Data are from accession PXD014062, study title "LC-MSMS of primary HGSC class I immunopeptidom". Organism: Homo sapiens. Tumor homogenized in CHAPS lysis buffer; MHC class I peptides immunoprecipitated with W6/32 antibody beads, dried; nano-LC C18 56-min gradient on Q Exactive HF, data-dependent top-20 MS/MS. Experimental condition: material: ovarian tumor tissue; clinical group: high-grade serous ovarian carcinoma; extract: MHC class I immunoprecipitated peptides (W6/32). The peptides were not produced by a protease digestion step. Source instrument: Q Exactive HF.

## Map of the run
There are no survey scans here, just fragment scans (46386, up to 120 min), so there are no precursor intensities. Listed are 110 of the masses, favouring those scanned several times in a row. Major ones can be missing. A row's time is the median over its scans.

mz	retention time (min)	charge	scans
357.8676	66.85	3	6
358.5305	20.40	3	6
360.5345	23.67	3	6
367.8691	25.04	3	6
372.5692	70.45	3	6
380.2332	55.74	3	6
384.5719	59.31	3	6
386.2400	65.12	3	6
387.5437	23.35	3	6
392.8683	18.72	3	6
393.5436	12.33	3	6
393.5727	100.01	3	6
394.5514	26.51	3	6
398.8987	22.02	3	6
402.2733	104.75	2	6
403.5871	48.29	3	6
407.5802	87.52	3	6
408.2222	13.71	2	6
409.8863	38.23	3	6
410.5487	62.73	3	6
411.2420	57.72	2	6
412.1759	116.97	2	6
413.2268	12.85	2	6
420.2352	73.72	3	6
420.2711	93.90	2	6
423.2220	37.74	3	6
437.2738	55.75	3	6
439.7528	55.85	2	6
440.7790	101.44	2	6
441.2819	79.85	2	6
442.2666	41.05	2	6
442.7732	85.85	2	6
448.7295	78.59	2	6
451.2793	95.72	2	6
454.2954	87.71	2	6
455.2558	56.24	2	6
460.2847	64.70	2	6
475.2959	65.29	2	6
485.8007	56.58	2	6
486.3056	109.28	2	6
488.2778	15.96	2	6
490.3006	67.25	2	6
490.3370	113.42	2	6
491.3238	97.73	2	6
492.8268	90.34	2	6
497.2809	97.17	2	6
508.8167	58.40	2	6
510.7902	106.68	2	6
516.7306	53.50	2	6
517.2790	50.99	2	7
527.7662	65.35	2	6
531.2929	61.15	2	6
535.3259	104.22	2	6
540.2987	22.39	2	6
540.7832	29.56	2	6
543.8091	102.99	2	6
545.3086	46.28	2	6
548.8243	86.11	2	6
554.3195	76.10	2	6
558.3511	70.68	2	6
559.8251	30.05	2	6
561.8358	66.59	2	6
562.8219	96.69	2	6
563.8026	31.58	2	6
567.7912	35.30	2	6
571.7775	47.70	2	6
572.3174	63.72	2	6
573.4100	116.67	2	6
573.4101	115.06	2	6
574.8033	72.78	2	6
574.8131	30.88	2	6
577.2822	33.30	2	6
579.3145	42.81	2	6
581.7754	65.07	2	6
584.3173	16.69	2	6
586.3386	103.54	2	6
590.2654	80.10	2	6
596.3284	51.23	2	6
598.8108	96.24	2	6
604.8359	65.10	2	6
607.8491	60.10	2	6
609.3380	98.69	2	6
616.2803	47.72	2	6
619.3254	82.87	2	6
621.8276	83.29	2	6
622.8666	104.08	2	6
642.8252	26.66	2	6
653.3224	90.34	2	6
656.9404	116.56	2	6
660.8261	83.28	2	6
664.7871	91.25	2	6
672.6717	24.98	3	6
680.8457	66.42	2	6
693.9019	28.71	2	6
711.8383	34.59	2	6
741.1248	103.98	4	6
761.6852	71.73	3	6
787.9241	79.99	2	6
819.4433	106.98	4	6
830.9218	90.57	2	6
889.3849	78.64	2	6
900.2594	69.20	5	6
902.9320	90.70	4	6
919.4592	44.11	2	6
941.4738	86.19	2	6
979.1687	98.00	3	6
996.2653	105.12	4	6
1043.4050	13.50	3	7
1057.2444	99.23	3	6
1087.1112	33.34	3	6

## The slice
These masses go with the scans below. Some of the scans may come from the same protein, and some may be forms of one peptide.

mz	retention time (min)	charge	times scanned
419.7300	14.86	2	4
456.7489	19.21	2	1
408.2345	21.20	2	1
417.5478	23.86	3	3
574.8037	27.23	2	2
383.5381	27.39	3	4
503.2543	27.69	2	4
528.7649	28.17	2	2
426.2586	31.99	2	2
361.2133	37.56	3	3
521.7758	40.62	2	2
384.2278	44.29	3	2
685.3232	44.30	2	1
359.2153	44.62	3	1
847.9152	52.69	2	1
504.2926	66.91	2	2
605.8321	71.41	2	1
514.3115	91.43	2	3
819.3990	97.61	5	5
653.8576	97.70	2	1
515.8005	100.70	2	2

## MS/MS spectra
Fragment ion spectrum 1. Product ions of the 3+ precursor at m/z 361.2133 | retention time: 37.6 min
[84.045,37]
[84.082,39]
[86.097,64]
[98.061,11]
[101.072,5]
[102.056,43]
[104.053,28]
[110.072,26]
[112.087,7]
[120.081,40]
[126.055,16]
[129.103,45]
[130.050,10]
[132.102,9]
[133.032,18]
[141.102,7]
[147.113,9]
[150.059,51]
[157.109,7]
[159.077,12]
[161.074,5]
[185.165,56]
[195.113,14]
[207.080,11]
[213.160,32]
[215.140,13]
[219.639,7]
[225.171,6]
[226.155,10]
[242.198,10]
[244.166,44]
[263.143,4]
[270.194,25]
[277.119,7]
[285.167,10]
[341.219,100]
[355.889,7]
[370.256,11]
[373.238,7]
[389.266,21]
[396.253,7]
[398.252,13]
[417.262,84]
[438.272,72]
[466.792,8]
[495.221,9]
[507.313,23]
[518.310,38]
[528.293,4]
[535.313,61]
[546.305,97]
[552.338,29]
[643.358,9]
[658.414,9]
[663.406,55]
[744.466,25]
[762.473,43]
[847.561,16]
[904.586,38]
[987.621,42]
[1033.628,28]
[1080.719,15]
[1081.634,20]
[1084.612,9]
Sequence: RQIHKVLGM
Probability: 99%
Annotated peaks: immonium Q-NH3 = 84.05; immonium K-NH3 = 84.08; immonium L/I = 86.10; immonium Q = 101.07; immonium M = 104.05; immonium H = 110.07; immonium R-NH3 = 112.09; y1 = 150.06; y2 = 207.08; b2 = 285.17; a3 = 370.26; b3 = 398.25; b8(2+) = 466.79; a4 = 507.31; b4 = 535.31; b5 = 663.41; b6-H2O = 744.47; b6 = 762.47; prec = 1081.63
Another precursor seems to contribute: RIFEPPPPK, charge 3, m/z 360.88; its peaks: y1 = 147.11; y2 = 244.17; b2 = 270.19; y3 = 341.22; b3 = 417.26; y4 = 438.27; b4 = 546.31; b5 = 643.36

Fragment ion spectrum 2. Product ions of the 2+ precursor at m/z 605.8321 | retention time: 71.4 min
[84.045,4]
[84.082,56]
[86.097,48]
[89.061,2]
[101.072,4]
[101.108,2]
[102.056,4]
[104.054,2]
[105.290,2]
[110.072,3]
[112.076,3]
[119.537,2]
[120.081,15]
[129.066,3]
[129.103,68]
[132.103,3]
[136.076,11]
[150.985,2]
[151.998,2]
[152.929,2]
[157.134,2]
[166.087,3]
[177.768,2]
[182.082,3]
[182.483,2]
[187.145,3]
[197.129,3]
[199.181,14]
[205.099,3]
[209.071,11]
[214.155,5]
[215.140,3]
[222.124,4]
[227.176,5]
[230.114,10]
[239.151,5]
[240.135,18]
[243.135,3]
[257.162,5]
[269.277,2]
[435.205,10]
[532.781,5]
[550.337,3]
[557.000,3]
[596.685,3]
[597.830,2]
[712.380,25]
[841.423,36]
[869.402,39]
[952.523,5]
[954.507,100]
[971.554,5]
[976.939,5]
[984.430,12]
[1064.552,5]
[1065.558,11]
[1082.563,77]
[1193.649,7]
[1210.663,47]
Sequence: KQIEYRNLF
Probability: 98%
Annotated peaks: immonium E-H2O = 84.05; immonium K-NH3 = 84.08; immonium L/I = 86.10; immonium Q = 101.07; a1 = 101.11; immonium E = 102.06; immonium F = 120.08; immonium Y = 136.08; y1 = 166.09; int IE-CO = 215.14; b2-H2O = 239.15; b2-NH3 = 240.14; int IE = 243.14; b2 = 257.16; y8-H2O(2+) = 532.78; y5 = 712.38; y6 = 841.42; y7 = 954.51; y8-H2O = 1064.55; y8 = 1082.56; prec = 1210.66

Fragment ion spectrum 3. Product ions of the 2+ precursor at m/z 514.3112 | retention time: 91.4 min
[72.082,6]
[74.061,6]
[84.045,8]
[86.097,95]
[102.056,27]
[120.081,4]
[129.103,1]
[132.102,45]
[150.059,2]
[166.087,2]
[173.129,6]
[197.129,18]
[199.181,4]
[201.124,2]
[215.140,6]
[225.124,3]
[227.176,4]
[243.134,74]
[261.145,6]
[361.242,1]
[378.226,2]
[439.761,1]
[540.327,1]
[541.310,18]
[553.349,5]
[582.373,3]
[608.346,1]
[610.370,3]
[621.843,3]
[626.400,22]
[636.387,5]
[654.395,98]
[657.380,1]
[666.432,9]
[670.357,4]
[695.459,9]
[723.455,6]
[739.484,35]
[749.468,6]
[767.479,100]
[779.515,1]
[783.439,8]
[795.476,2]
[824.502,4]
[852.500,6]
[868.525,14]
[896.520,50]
Sequence: TPRSVLLEL
Probability: 95%
Annotated peaks: immonium V = 72.08; a1 = 74.06; immonium E-H2O = 84.05; immonium L/I = 86.10; immonium E = 102.06; y1 = 132.10; int LL-CO = 199.18; int LL = 227.18; y2-H2O = 243.13; y2 = 261.15; b8-H2O(2+) = 439.76; b5 = 541.31; int PRSVL = 553.35; a6 = 626.40; b6-H2O = 636.39; b6 = 654.40; int PRSVLL = 666.43; a7 = 739.48; b7-H2O = 749.47; b7 = 767.48; a8 = 868.53; b8 = 896.52

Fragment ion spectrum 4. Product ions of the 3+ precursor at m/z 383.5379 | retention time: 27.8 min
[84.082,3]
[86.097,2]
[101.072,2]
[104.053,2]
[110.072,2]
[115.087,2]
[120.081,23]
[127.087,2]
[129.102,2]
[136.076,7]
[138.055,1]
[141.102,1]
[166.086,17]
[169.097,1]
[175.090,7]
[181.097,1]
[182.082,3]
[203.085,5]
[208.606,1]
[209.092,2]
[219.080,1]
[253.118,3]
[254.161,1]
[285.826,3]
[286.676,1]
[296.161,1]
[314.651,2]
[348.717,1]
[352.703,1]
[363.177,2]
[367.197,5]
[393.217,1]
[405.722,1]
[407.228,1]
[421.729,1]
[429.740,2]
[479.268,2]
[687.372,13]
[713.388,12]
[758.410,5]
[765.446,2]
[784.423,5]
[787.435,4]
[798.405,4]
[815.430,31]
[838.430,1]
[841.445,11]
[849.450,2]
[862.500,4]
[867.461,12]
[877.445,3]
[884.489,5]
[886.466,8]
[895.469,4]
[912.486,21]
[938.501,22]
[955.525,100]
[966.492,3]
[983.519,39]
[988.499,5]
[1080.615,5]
Sequence: RMKRDQPAF
Probability: 99%
Annotated peaks: immonium K-NH3 = 84.08; immonium Q = 101.07; immonium M = 104.05; immonium F = 120.08; y1 = 166.09; b4(2+) = 286.68; b5 = 687.37; a6 = 787.44; b6-NH3 = 798.41; b6 = 815.43; a7 = 884.49; b7 = 912.49; a8 = 955.53; b8-NH3 = 966.49; b8 = 983.52

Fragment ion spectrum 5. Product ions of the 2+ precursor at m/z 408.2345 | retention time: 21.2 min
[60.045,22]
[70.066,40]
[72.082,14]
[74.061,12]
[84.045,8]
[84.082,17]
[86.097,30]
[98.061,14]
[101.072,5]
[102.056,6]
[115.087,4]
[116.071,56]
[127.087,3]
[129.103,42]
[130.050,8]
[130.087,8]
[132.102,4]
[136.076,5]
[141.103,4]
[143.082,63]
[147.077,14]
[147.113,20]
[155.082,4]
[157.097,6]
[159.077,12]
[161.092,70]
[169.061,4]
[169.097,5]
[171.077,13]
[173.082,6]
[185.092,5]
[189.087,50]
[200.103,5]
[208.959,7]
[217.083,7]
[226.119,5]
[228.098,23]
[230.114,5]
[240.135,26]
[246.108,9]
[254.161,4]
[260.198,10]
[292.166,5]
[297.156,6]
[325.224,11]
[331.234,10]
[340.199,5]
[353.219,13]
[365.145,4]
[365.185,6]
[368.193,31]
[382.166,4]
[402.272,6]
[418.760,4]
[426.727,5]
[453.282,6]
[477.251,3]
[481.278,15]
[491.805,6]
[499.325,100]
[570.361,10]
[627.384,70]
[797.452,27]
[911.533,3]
Sequence: STGAPAAIK
Probability: 99%
Annotated peaks: a1 = 60.05; immonium P = 70.07; immonium T = 74.06; immonium K-NH3 = 84.08; immonium L/I = 86.10; int AA-CO = 115.09; y1-H2O = 129.10; y1-NH3 = 130.09; int AP-CO = 141.10; int AA = 143.08; y1 = 147.11; int TG = 159.08; a2 = 161.09; int AP = 169.10; b2-H2O = 171.08; b2 = 189.09; int GAP = 226.12; b3-H2O = 228.10; int TGA = 230.11; int APA = 240.14; b3 = 246.11; y2 = 260.20; int GAPA = 297.16; y3 = 331.23; int PAAI = 353.22; y4 = 402.27; y5 = 499.33; y6 = 570.36; y7 = 627.38

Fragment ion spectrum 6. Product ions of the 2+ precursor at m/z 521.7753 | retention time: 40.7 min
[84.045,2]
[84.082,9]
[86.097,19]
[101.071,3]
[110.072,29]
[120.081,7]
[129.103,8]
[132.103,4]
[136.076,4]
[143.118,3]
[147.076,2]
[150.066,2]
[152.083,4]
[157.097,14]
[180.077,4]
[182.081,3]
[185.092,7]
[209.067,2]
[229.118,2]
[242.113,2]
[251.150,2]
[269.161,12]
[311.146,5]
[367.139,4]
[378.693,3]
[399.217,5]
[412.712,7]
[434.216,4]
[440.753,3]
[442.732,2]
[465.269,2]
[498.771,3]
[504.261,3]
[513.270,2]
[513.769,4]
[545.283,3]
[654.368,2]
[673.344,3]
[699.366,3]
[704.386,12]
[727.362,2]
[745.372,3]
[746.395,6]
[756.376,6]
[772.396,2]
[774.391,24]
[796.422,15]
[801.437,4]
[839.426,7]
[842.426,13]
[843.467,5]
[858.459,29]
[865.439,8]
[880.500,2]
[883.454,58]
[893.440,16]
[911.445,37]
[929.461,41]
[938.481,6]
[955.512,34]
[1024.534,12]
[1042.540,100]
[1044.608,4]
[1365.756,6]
Sequence: SPGFRQTHL
Probability: 99%
Annotated peaks: immonium Q-NH3 = 84.05; immonium L/I = 86.10; immonium Q = 101.07; immonium H = 110.07; immonium F = 120.08; y1 = 132.10; a2 = 157.10; b2 = 185.09; b3 = 242.11; y2-H2O = 251.15; y2 = 269.16; b7-H2O(2+) = 378.69; b5 = 545.28; y5 = 654.37; b6 = 673.34; a7 = 746.40; b7-H2O = 756.38; b7 = 774.39; y6 = 801.44; y7 = 858.46; a8 = 883.45; b8-H2O = 893.44; b8 = 911.45; y8-NH3 = 938.48; y8 = 955.51; prec = 1042.54

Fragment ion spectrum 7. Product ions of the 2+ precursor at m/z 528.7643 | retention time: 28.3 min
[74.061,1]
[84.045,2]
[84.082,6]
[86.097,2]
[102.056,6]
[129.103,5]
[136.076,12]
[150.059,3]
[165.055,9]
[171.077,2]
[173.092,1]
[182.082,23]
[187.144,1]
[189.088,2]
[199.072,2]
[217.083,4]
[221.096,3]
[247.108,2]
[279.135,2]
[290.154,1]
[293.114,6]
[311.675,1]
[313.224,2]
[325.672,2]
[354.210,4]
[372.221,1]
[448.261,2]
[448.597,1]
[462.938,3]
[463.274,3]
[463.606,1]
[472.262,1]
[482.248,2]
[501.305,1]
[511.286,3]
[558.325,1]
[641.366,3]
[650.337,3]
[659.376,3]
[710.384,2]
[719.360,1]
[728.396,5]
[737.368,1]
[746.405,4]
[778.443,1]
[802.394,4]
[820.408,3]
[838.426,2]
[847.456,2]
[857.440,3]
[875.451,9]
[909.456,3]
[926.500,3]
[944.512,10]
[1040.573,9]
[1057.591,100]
Sequence: KLASTGTSEY
Probability: 99%
Annotated peaks: immonium T = 74.06; immonium E-H2O = 84.05; immonium K-NH3 = 84.08; immonium L/I = 86.10; immonium E = 102.06; immonium Y = 136.08; y1 = 182.08; y2-H2O = 293.11; b3 = 313.22; b5 = 501.31; b6 = 558.33; b7-H2O = 641.37; b7 = 659.38; b8-H2O = 728.40; b8 = 746.41; a9 = 847.46; b9-H2O = 857.44; b9 = 875.45
Another precursor seems to contribute: NPRNPASTAM, charge 2, m/z 529.76; its peaks: y1 = 150.06; y2 = 221.10; b4 = 482.25; b6 = 650.34; b7 = 737.37; b9 = 909.46

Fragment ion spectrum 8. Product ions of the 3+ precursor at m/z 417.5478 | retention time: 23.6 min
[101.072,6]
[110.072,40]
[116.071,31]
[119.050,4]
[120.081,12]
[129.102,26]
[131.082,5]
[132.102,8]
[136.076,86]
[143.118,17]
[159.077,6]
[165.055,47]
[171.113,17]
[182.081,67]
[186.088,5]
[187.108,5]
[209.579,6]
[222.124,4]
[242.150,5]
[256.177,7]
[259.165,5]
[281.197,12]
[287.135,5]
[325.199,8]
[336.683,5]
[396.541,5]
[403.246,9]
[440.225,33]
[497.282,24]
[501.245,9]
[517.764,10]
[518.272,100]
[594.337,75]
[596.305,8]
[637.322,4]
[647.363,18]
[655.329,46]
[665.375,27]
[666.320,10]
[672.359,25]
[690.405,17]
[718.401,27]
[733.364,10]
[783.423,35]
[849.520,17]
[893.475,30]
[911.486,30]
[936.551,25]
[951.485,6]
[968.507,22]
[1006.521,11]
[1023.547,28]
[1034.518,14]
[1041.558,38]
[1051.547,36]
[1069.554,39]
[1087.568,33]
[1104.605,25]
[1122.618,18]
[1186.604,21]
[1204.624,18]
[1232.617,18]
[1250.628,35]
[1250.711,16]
Sequence: RVFDHKQGTY
Probability: 99%
Annotated peaks: immonium Q = 101.07; immonium H = 110.07; b2-NH3(2+) = 120.08; int GT-CO = 131.08; immonium Y = 136.08; int GT = 159.08; y1 = 182.08; int QG = 186.09; b2 = 256.18; int QGT = 287.14; b3 = 403.25; b4-NH3 = 501.25; b4 = 518.27; y5 = 596.31; b5-H2O = 637.32; b5 = 655.33; y6 = 733.36; b6 = 783.42; b7-H2O = 893.48; b7 = 911.49; b8-NH3 = 951.49; b8 = 968.51; a9 = 1041.56; b9-H2O = 1051.55; b9 = 1069.55; prec = 1250.63

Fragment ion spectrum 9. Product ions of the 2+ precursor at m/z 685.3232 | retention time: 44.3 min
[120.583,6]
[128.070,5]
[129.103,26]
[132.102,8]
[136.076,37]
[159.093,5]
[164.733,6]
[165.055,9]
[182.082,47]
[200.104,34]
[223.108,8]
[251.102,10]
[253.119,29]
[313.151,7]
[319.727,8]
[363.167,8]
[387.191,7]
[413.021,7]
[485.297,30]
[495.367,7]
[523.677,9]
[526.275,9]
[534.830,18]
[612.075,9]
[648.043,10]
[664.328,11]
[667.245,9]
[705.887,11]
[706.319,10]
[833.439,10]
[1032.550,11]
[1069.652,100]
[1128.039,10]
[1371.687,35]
Sequence: AQYSQQPASGVAY
Probability: 90%
Annotated peaks: immonium Y = 136.08; y1 = 182.08; b2 = 200.10; y2 = 253.12; int PASG = 313.15; b3 = 363.17; y7 = 664.33; b6 = 706.32

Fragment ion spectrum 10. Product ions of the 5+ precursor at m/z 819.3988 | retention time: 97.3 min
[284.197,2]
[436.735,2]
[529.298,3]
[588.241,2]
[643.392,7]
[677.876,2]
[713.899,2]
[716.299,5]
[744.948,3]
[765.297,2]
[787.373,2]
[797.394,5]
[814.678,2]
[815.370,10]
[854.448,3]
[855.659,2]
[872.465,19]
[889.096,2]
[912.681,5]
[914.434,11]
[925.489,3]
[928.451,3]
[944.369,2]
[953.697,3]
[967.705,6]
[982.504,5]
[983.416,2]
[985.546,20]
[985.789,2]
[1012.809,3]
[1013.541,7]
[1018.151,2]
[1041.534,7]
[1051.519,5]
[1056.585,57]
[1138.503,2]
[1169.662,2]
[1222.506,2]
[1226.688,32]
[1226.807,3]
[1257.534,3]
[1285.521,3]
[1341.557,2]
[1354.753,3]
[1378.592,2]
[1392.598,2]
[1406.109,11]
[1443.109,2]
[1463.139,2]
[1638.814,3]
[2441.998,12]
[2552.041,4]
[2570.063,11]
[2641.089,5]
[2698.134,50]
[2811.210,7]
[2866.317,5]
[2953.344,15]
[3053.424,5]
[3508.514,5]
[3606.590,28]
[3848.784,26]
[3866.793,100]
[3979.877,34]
Sequence: unassigned

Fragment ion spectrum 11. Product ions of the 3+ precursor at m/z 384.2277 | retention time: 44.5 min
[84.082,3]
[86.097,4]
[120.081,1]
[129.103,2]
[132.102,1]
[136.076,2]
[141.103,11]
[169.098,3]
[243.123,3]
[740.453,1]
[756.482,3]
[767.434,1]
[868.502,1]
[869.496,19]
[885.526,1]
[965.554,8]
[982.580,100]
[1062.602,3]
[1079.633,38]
Sequence: APPERLRQAL
Probability: 99%
Annotated peaks: immonium L/I = 86.10; y1 = 132.10; a2 = 141.10; b2 = 169.10; y6 = 756.48; y7-NH3 = 868.50; y7 = 885.53; y8-NH3 = 965.55; y8 = 982.58; y9-NH3 = 1062.60; y9 = 1079.63

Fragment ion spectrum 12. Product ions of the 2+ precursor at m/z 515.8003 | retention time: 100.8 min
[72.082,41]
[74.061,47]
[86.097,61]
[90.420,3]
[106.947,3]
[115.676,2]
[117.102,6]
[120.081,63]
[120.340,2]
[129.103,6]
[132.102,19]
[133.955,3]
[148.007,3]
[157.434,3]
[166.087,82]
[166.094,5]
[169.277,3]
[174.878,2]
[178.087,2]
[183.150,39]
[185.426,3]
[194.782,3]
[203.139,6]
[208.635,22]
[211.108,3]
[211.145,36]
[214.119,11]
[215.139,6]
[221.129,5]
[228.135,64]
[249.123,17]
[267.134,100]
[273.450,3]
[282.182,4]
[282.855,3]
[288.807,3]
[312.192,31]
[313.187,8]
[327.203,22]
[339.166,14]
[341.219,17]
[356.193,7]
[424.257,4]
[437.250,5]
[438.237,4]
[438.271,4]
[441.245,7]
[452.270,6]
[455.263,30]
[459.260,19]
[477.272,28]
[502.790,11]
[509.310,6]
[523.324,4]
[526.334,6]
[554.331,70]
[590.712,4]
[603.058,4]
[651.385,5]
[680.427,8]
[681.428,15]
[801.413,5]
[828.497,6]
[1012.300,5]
Sequence: VQINVPITF
Probability: 99%
Annotated peaks: immonium V = 72.08; immonium T = 74.06; immonium L/I = 86.10; immonium F = 120.08; y1 = 166.09; int PI-CO = 183.15; b2-NH3 = 211.11; int PI = 211.15; int NV = 214.12; int IT = 215.14; b2 = 228.14; y2-H2O = 249.12; y2 = 267.13; int PIT = 312.19; int INV = 327.20; b3 = 341.22; int QIN = 356.19; int INVP = 424.26; b4-H2O = 437.25; b4-NH3 = 438.24; b4 = 455.26; y4-H2O = 459.26; y4 = 477.27; a5 = 526.33; b5 = 554.33; b6 = 651.39

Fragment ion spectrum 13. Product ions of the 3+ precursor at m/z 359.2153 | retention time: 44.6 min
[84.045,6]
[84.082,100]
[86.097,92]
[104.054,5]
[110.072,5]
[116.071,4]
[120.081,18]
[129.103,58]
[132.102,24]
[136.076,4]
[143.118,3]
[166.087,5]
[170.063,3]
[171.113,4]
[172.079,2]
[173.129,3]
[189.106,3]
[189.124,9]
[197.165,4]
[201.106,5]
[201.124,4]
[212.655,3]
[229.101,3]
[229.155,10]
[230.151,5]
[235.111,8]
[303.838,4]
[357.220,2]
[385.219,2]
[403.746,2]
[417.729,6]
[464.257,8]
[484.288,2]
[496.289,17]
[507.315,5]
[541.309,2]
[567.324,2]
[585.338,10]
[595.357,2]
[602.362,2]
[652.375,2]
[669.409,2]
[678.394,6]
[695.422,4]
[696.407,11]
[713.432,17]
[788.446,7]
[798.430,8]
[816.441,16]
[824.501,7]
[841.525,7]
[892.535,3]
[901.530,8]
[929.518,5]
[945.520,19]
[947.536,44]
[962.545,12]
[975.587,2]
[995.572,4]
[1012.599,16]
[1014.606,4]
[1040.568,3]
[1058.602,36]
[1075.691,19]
Sequence: KIRDVTKCL
Probability: 99%
Annotated peaks: immonium K-NH3 = 84.08; immonium L/I = 86.10; y1 = 132.10; y2 = 235.11; b6(2+) = 357.22; int IRD = 385.22; y7(2+) = 417.73; y4 = 464.26; int IRDV = 484.29; b4-NH3 = 496.29; b5-NH3 = 595.36; b6-H2O = 695.42; b6-NH3 = 696.41; b6 = 713.43; y7-H2O = 816.44; b7-NH3 = 824.50; b7 = 841.53; y8-H2O = 929.52; y8 = 947.54

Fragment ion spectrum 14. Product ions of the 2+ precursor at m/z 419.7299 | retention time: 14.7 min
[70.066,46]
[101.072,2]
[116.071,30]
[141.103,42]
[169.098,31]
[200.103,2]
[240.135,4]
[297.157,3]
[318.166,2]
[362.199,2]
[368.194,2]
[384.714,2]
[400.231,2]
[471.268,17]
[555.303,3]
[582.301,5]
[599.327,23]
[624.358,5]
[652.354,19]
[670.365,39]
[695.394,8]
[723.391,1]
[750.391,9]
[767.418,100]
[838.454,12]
Sequence: APAQARGAP
Probability: 99%
Annotated peaks: immonium P = 70.07; immonium Q = 101.07; y1 = 116.07; a2 = 141.10; b2 = 169.10; int AQ = 200.10; b3 = 240.14; int PAQ = 297.16; b7-NH3(2+) = 318.17; b8(2+) = 362.20; b4 = 368.19; y4 = 400.23; y5 = 471.27; y6-NH3 = 582.30; y6 = 599.33; a7 = 624.36; b7 = 652.35; y7 = 670.37; a8 = 695.39; b8 = 723.39; y8-NH3 = 750.39; y8 = 767.42; prec = 838.45

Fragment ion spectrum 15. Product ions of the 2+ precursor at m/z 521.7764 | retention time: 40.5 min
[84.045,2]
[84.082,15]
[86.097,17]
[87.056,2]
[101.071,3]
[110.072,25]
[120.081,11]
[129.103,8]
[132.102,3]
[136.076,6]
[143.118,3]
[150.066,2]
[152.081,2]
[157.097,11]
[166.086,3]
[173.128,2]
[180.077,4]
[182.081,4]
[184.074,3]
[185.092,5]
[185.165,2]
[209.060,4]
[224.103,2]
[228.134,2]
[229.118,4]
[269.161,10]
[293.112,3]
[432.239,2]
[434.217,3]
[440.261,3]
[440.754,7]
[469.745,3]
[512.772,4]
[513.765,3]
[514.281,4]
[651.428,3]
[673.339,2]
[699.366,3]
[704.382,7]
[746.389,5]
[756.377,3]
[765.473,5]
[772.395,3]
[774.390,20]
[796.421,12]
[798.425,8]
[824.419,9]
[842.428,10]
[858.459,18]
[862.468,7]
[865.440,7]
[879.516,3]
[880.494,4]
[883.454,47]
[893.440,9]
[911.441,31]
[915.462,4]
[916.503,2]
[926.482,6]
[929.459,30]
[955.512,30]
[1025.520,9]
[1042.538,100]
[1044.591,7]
The same precursor as scan 6 and at about the same time. The peaks in common include that scan's b2, b6, b7, b8, y1, y2, y7 and y8.
Sequence: SPGFRQTHL
Probability: 99%
Annotated peaks: immonium Q-NH3 = 84.05; immonium L/I = 86.10; immonium Q = 101.07; immonium H = 110.07; immonium F = 120.08; y1 = 132.10; a2 = 157.10; b2 = 185.09; b3-H2O = 224.10; y2 = 269.16; int FRQ = 432.24; y8-NH3(2+) = 469.75; prec-H2O(2+) = 512.77; b6 = 673.34; b7-H2O = 756.38; b7 = 774.39; y7 = 858.46; a8 = 883.45; b8-H2O = 893.44; b8 = 911.44; y8 = 955.51; prec = 1042.54

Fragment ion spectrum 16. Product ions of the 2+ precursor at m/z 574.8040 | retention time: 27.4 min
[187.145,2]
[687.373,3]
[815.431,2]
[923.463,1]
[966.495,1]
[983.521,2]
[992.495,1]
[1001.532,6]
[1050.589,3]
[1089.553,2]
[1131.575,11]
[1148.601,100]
The same neutral mass as scan 4, in a different charge state and at about the same time. Shared peaks include that scan's b5, b6 and b8.
Sequence: RMKRDQPAF
Probability: 90%
Annotated peaks: b5 = 687.37; b6 = 815.43; b8-NH3 = 966.50; b8 = 983.52; y8 = 992.50; prec = 1148.60

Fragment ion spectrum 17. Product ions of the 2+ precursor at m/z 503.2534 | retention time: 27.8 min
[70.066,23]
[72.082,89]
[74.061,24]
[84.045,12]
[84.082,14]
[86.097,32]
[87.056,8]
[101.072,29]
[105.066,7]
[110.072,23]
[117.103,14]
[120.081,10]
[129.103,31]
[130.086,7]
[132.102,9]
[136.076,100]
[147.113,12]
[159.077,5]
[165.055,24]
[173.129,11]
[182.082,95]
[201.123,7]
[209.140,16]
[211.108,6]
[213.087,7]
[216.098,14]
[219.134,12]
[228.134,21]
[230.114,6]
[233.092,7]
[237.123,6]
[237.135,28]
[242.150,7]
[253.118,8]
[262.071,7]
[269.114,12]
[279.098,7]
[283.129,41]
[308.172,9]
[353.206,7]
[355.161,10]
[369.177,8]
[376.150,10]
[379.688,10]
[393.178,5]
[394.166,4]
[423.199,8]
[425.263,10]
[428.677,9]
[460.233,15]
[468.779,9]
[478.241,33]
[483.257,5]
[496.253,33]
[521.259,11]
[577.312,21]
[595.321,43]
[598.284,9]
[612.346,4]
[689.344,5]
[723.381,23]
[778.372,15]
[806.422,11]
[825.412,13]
Sequence: HVASTVQTY
Probability: 99%
Annotated peaks: immonium V = 72.08; immonium T = 74.06; immonium Q-NH3 = 84.05; immonium Q = 101.07; immonium H = 110.07; immonium Y = 136.08; int AS = 159.08; int TV-CO = 173.13; y1 = 182.08; int TV = 201.12; a2 = 209.14; int VQ = 228.13; int QT = 230.11; b2 = 237.14; y2 = 283.13; b3 = 308.17; y3-H2O = 393.18; y3-NH3 = 394.17; b5-H2O = 478.24; b5 = 496.25; b6-H2O = 577.31; b6 = 595.32; b7 = 723.38; b8-H2O = 806.42

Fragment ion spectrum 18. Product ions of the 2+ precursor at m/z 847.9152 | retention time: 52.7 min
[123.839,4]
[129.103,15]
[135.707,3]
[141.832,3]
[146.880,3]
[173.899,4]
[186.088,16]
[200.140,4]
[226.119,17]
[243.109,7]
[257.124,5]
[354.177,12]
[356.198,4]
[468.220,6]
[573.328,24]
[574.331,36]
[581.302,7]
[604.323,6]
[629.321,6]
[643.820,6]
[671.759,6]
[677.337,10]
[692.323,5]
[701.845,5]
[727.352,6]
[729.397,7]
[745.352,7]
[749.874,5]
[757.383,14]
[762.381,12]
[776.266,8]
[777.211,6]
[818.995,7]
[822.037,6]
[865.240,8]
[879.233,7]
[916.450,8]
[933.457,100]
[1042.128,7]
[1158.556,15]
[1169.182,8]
Sequence: GQAPHLGSGQPQQNLY
Probability: 99%
Annotated peaks: b2 = 186.09; int QP = 226.12; int QN = 243.11; b3 = 257.12; b4 = 354.18; int PQQN = 468.22; b6 = 604.32; b13(2+) = 643.82; b14-NH3(2+) = 692.32; y6-NH3 = 745.35; b15(2+) = 757.38; y6 = 762.38; b10 = 933.46

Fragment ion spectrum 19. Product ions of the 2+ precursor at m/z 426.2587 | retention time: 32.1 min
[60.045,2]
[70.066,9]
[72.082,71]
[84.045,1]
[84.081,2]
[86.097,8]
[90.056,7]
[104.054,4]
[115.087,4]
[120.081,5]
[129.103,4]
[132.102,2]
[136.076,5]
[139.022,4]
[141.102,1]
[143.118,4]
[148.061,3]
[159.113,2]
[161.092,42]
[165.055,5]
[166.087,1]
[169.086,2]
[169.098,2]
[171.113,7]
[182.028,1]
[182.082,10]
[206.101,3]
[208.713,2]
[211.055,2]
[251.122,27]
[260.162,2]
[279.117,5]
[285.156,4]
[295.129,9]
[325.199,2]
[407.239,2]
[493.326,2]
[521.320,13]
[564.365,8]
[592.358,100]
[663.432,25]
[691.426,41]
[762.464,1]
Sequence: RPAPVAVAA
Probability: 99%
Annotated peaks: immonium P = 70.07; immonium V = 72.08; y1 = 90.06; int PA-CO = 141.10; int VA-CO = 143.12; y2 = 161.09; int PA = 169.10; int VA = 171.11; y3 = 260.16; b3 = 325.20; a5 = 493.33; b5 = 521.32; a6 = 564.37; b6 = 592.36; a7 = 663.43; b7 = 691.43; b8 = 762.46

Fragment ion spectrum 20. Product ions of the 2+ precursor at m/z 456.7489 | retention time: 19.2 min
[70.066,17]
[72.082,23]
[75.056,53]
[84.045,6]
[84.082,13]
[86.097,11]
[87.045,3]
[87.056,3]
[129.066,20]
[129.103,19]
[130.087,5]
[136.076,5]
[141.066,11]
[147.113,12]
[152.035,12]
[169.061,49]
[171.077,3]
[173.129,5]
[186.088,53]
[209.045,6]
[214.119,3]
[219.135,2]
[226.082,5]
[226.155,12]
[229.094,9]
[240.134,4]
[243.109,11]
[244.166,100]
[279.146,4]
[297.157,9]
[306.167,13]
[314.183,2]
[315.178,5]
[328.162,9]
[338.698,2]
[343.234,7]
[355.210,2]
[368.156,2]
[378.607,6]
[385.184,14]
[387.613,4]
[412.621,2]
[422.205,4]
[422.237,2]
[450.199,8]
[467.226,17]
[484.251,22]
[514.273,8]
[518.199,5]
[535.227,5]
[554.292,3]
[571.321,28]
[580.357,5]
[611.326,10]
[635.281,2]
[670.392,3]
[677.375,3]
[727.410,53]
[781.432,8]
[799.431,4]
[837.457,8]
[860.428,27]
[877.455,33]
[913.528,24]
Sequence: GQGVNNVPK
Probability: 99%
Annotated peaks: immonium P = 70.07; immonium V = 72.08; immonium Q-NH3 = 84.05; immonium K-NH3 = 84.08; immonium N = 87.06; y1-H2O = 129.10; y1-NH3 = 130.09; y1 = 147.11; b2-NH3 = 169.06; b2 = 186.09; int VN = 214.12; b3-NH3 = 226.08; y2-H2O = 226.16; int NN = 229.09; b3 = 243.11; y2 = 244.17; int VNN = 328.16; y3 = 343.23; int GVNN = 385.18; y5-NH3 = 554.29; y5 = 571.32; y6 = 670.39; y7 = 727.41

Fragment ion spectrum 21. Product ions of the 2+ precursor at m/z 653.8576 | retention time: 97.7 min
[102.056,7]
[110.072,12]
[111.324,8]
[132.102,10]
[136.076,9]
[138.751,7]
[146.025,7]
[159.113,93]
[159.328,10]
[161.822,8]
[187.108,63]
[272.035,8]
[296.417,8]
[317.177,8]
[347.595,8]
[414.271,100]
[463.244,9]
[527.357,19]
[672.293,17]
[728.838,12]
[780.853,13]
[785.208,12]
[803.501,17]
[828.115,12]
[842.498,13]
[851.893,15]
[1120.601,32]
Sequence: SVADMYLLPGLK
Probability: 90%
Annotated peaks: immonium Y = 136.08; a2 = 159.11; b2 = 187.11; y4 = 414.27; y5 = 527.36; y7 = 803.50; y10 = 1120.60

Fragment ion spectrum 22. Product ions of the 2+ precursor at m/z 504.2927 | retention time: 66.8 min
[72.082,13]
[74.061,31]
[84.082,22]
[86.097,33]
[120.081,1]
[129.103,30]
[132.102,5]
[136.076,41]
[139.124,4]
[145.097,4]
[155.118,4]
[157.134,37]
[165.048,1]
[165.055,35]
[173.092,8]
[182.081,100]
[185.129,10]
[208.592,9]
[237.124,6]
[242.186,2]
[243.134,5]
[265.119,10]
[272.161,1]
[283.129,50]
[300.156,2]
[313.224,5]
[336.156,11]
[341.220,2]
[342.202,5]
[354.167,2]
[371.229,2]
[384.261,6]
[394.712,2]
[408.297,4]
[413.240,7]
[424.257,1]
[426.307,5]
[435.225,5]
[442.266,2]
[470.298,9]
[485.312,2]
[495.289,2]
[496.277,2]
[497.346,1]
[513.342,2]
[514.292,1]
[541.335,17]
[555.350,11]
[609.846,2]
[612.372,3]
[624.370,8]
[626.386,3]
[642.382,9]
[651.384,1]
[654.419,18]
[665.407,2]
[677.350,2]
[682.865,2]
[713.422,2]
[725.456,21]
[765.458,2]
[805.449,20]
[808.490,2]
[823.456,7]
Sequence: AIKIEVATY
Probability: 99%
Annotated peaks: immonium V = 72.08; immonium T = 74.06; immonium K-NH3 = 84.08; immonium L/I = 86.10; immonium Y = 136.08; int AT-CO = 145.10; a2 = 157.13; int AT = 173.09; y1 = 182.08; b2 = 185.13; int IK = 242.19; int IE = 243.13; y2-H2O = 265.12; int VAT = 272.16; y2 = 283.13; int EVA = 300.16; b3 = 313.22; y3-H2O = 336.16; int IEV = 342.20; y3 = 354.17; int KIE = 371.23; b4-H2O = 408.30; int IEVA = 413.24; b4 = 426.31; y4-H2O = 435.23; int KIEV = 470.30; prec-H2O(2+) = 495.29; b5 = 555.35; b6 = 654.42; y6-H2O = 677.35; b7 = 725.46; y7-H2O = 805.45; b8-H2O = 808.49; y7 = 823.46

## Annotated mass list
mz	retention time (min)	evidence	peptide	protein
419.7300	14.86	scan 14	APAQARGAP	BCAM
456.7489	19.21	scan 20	GQGVNNVPK	SPTY2D1
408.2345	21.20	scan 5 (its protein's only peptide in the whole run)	STGAPAAIK	CAPG (rests on one peptide)
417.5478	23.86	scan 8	RVFDHKQGTY	EIF3CL (or a close relative)
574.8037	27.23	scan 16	RMKRDQPAF	XRN2
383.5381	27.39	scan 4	RMKRDQPAF	XRN2
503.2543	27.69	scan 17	HVASTVQTY	ABTB1
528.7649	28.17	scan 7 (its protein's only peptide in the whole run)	KLASTGTSEY	INTS14 (rests on one peptide)
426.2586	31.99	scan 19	RPAPVAVAA	ZFR
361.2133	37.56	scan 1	RQIHKVLGM	ZFR
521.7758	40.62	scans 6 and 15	SPGFRQTHL	PLEKHS1
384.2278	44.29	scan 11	APPERLRQAL	TNFAIP2
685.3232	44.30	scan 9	AQYSQQPASGVAY	ZFR
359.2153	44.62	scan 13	KIRDVTKCL	EIF3CL (or a close relative)
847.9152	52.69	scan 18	GQAPHLGSGQPQQNLY	ATXN2L
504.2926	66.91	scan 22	AIKIEVATY	TNFAIP2
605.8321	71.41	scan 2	KQIEYRNLF	SAMHD1
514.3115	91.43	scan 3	TPRSVLLEL	PLEKHS1
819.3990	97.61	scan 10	not assigned	-
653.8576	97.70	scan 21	SVADMYLLPGLK	ABTB1
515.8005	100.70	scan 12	VQINVPITF	ITGB2

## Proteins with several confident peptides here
- Scans 1, 9 and 19: 3 peptides of Zinc finger RNA-binding protein (ZFR, Q96KR1). These scans cover residues 43-55, 91-99 and 1024-1032 of its 1074 residues.
- Scans 3, 6 and 15: 2 peptides of Pleckstrin homology domain-containing family S member 1 (PLEKHS1, Q5SXH7). These scans cover residues 185-193 and 211-219 of its 465 residues.
- Scans 8 and 13: 2 peptides of Eukaryotic translation initiation factor 3 subunit C-like protein (EIF3CL, B5ME19). These scans cover residues 72-80 and 873-882 of its 914 residues. Each could also come from a close relative.
- Scans 11 and 22: 2 peptides of Tumor necrosis factor alpha-induced protein 2 (TNFAIP2, Q03169). These scans cover residues 146-155 and 592-600 of its 654 residues.
- Scans 17 and 21: 2 peptides of Ankyrin repeat and BTB/POZ domain-containing protein 1 (ABTB1, Q969K4). These scans cover residues 354-365 and 446-454 of its 478 residues.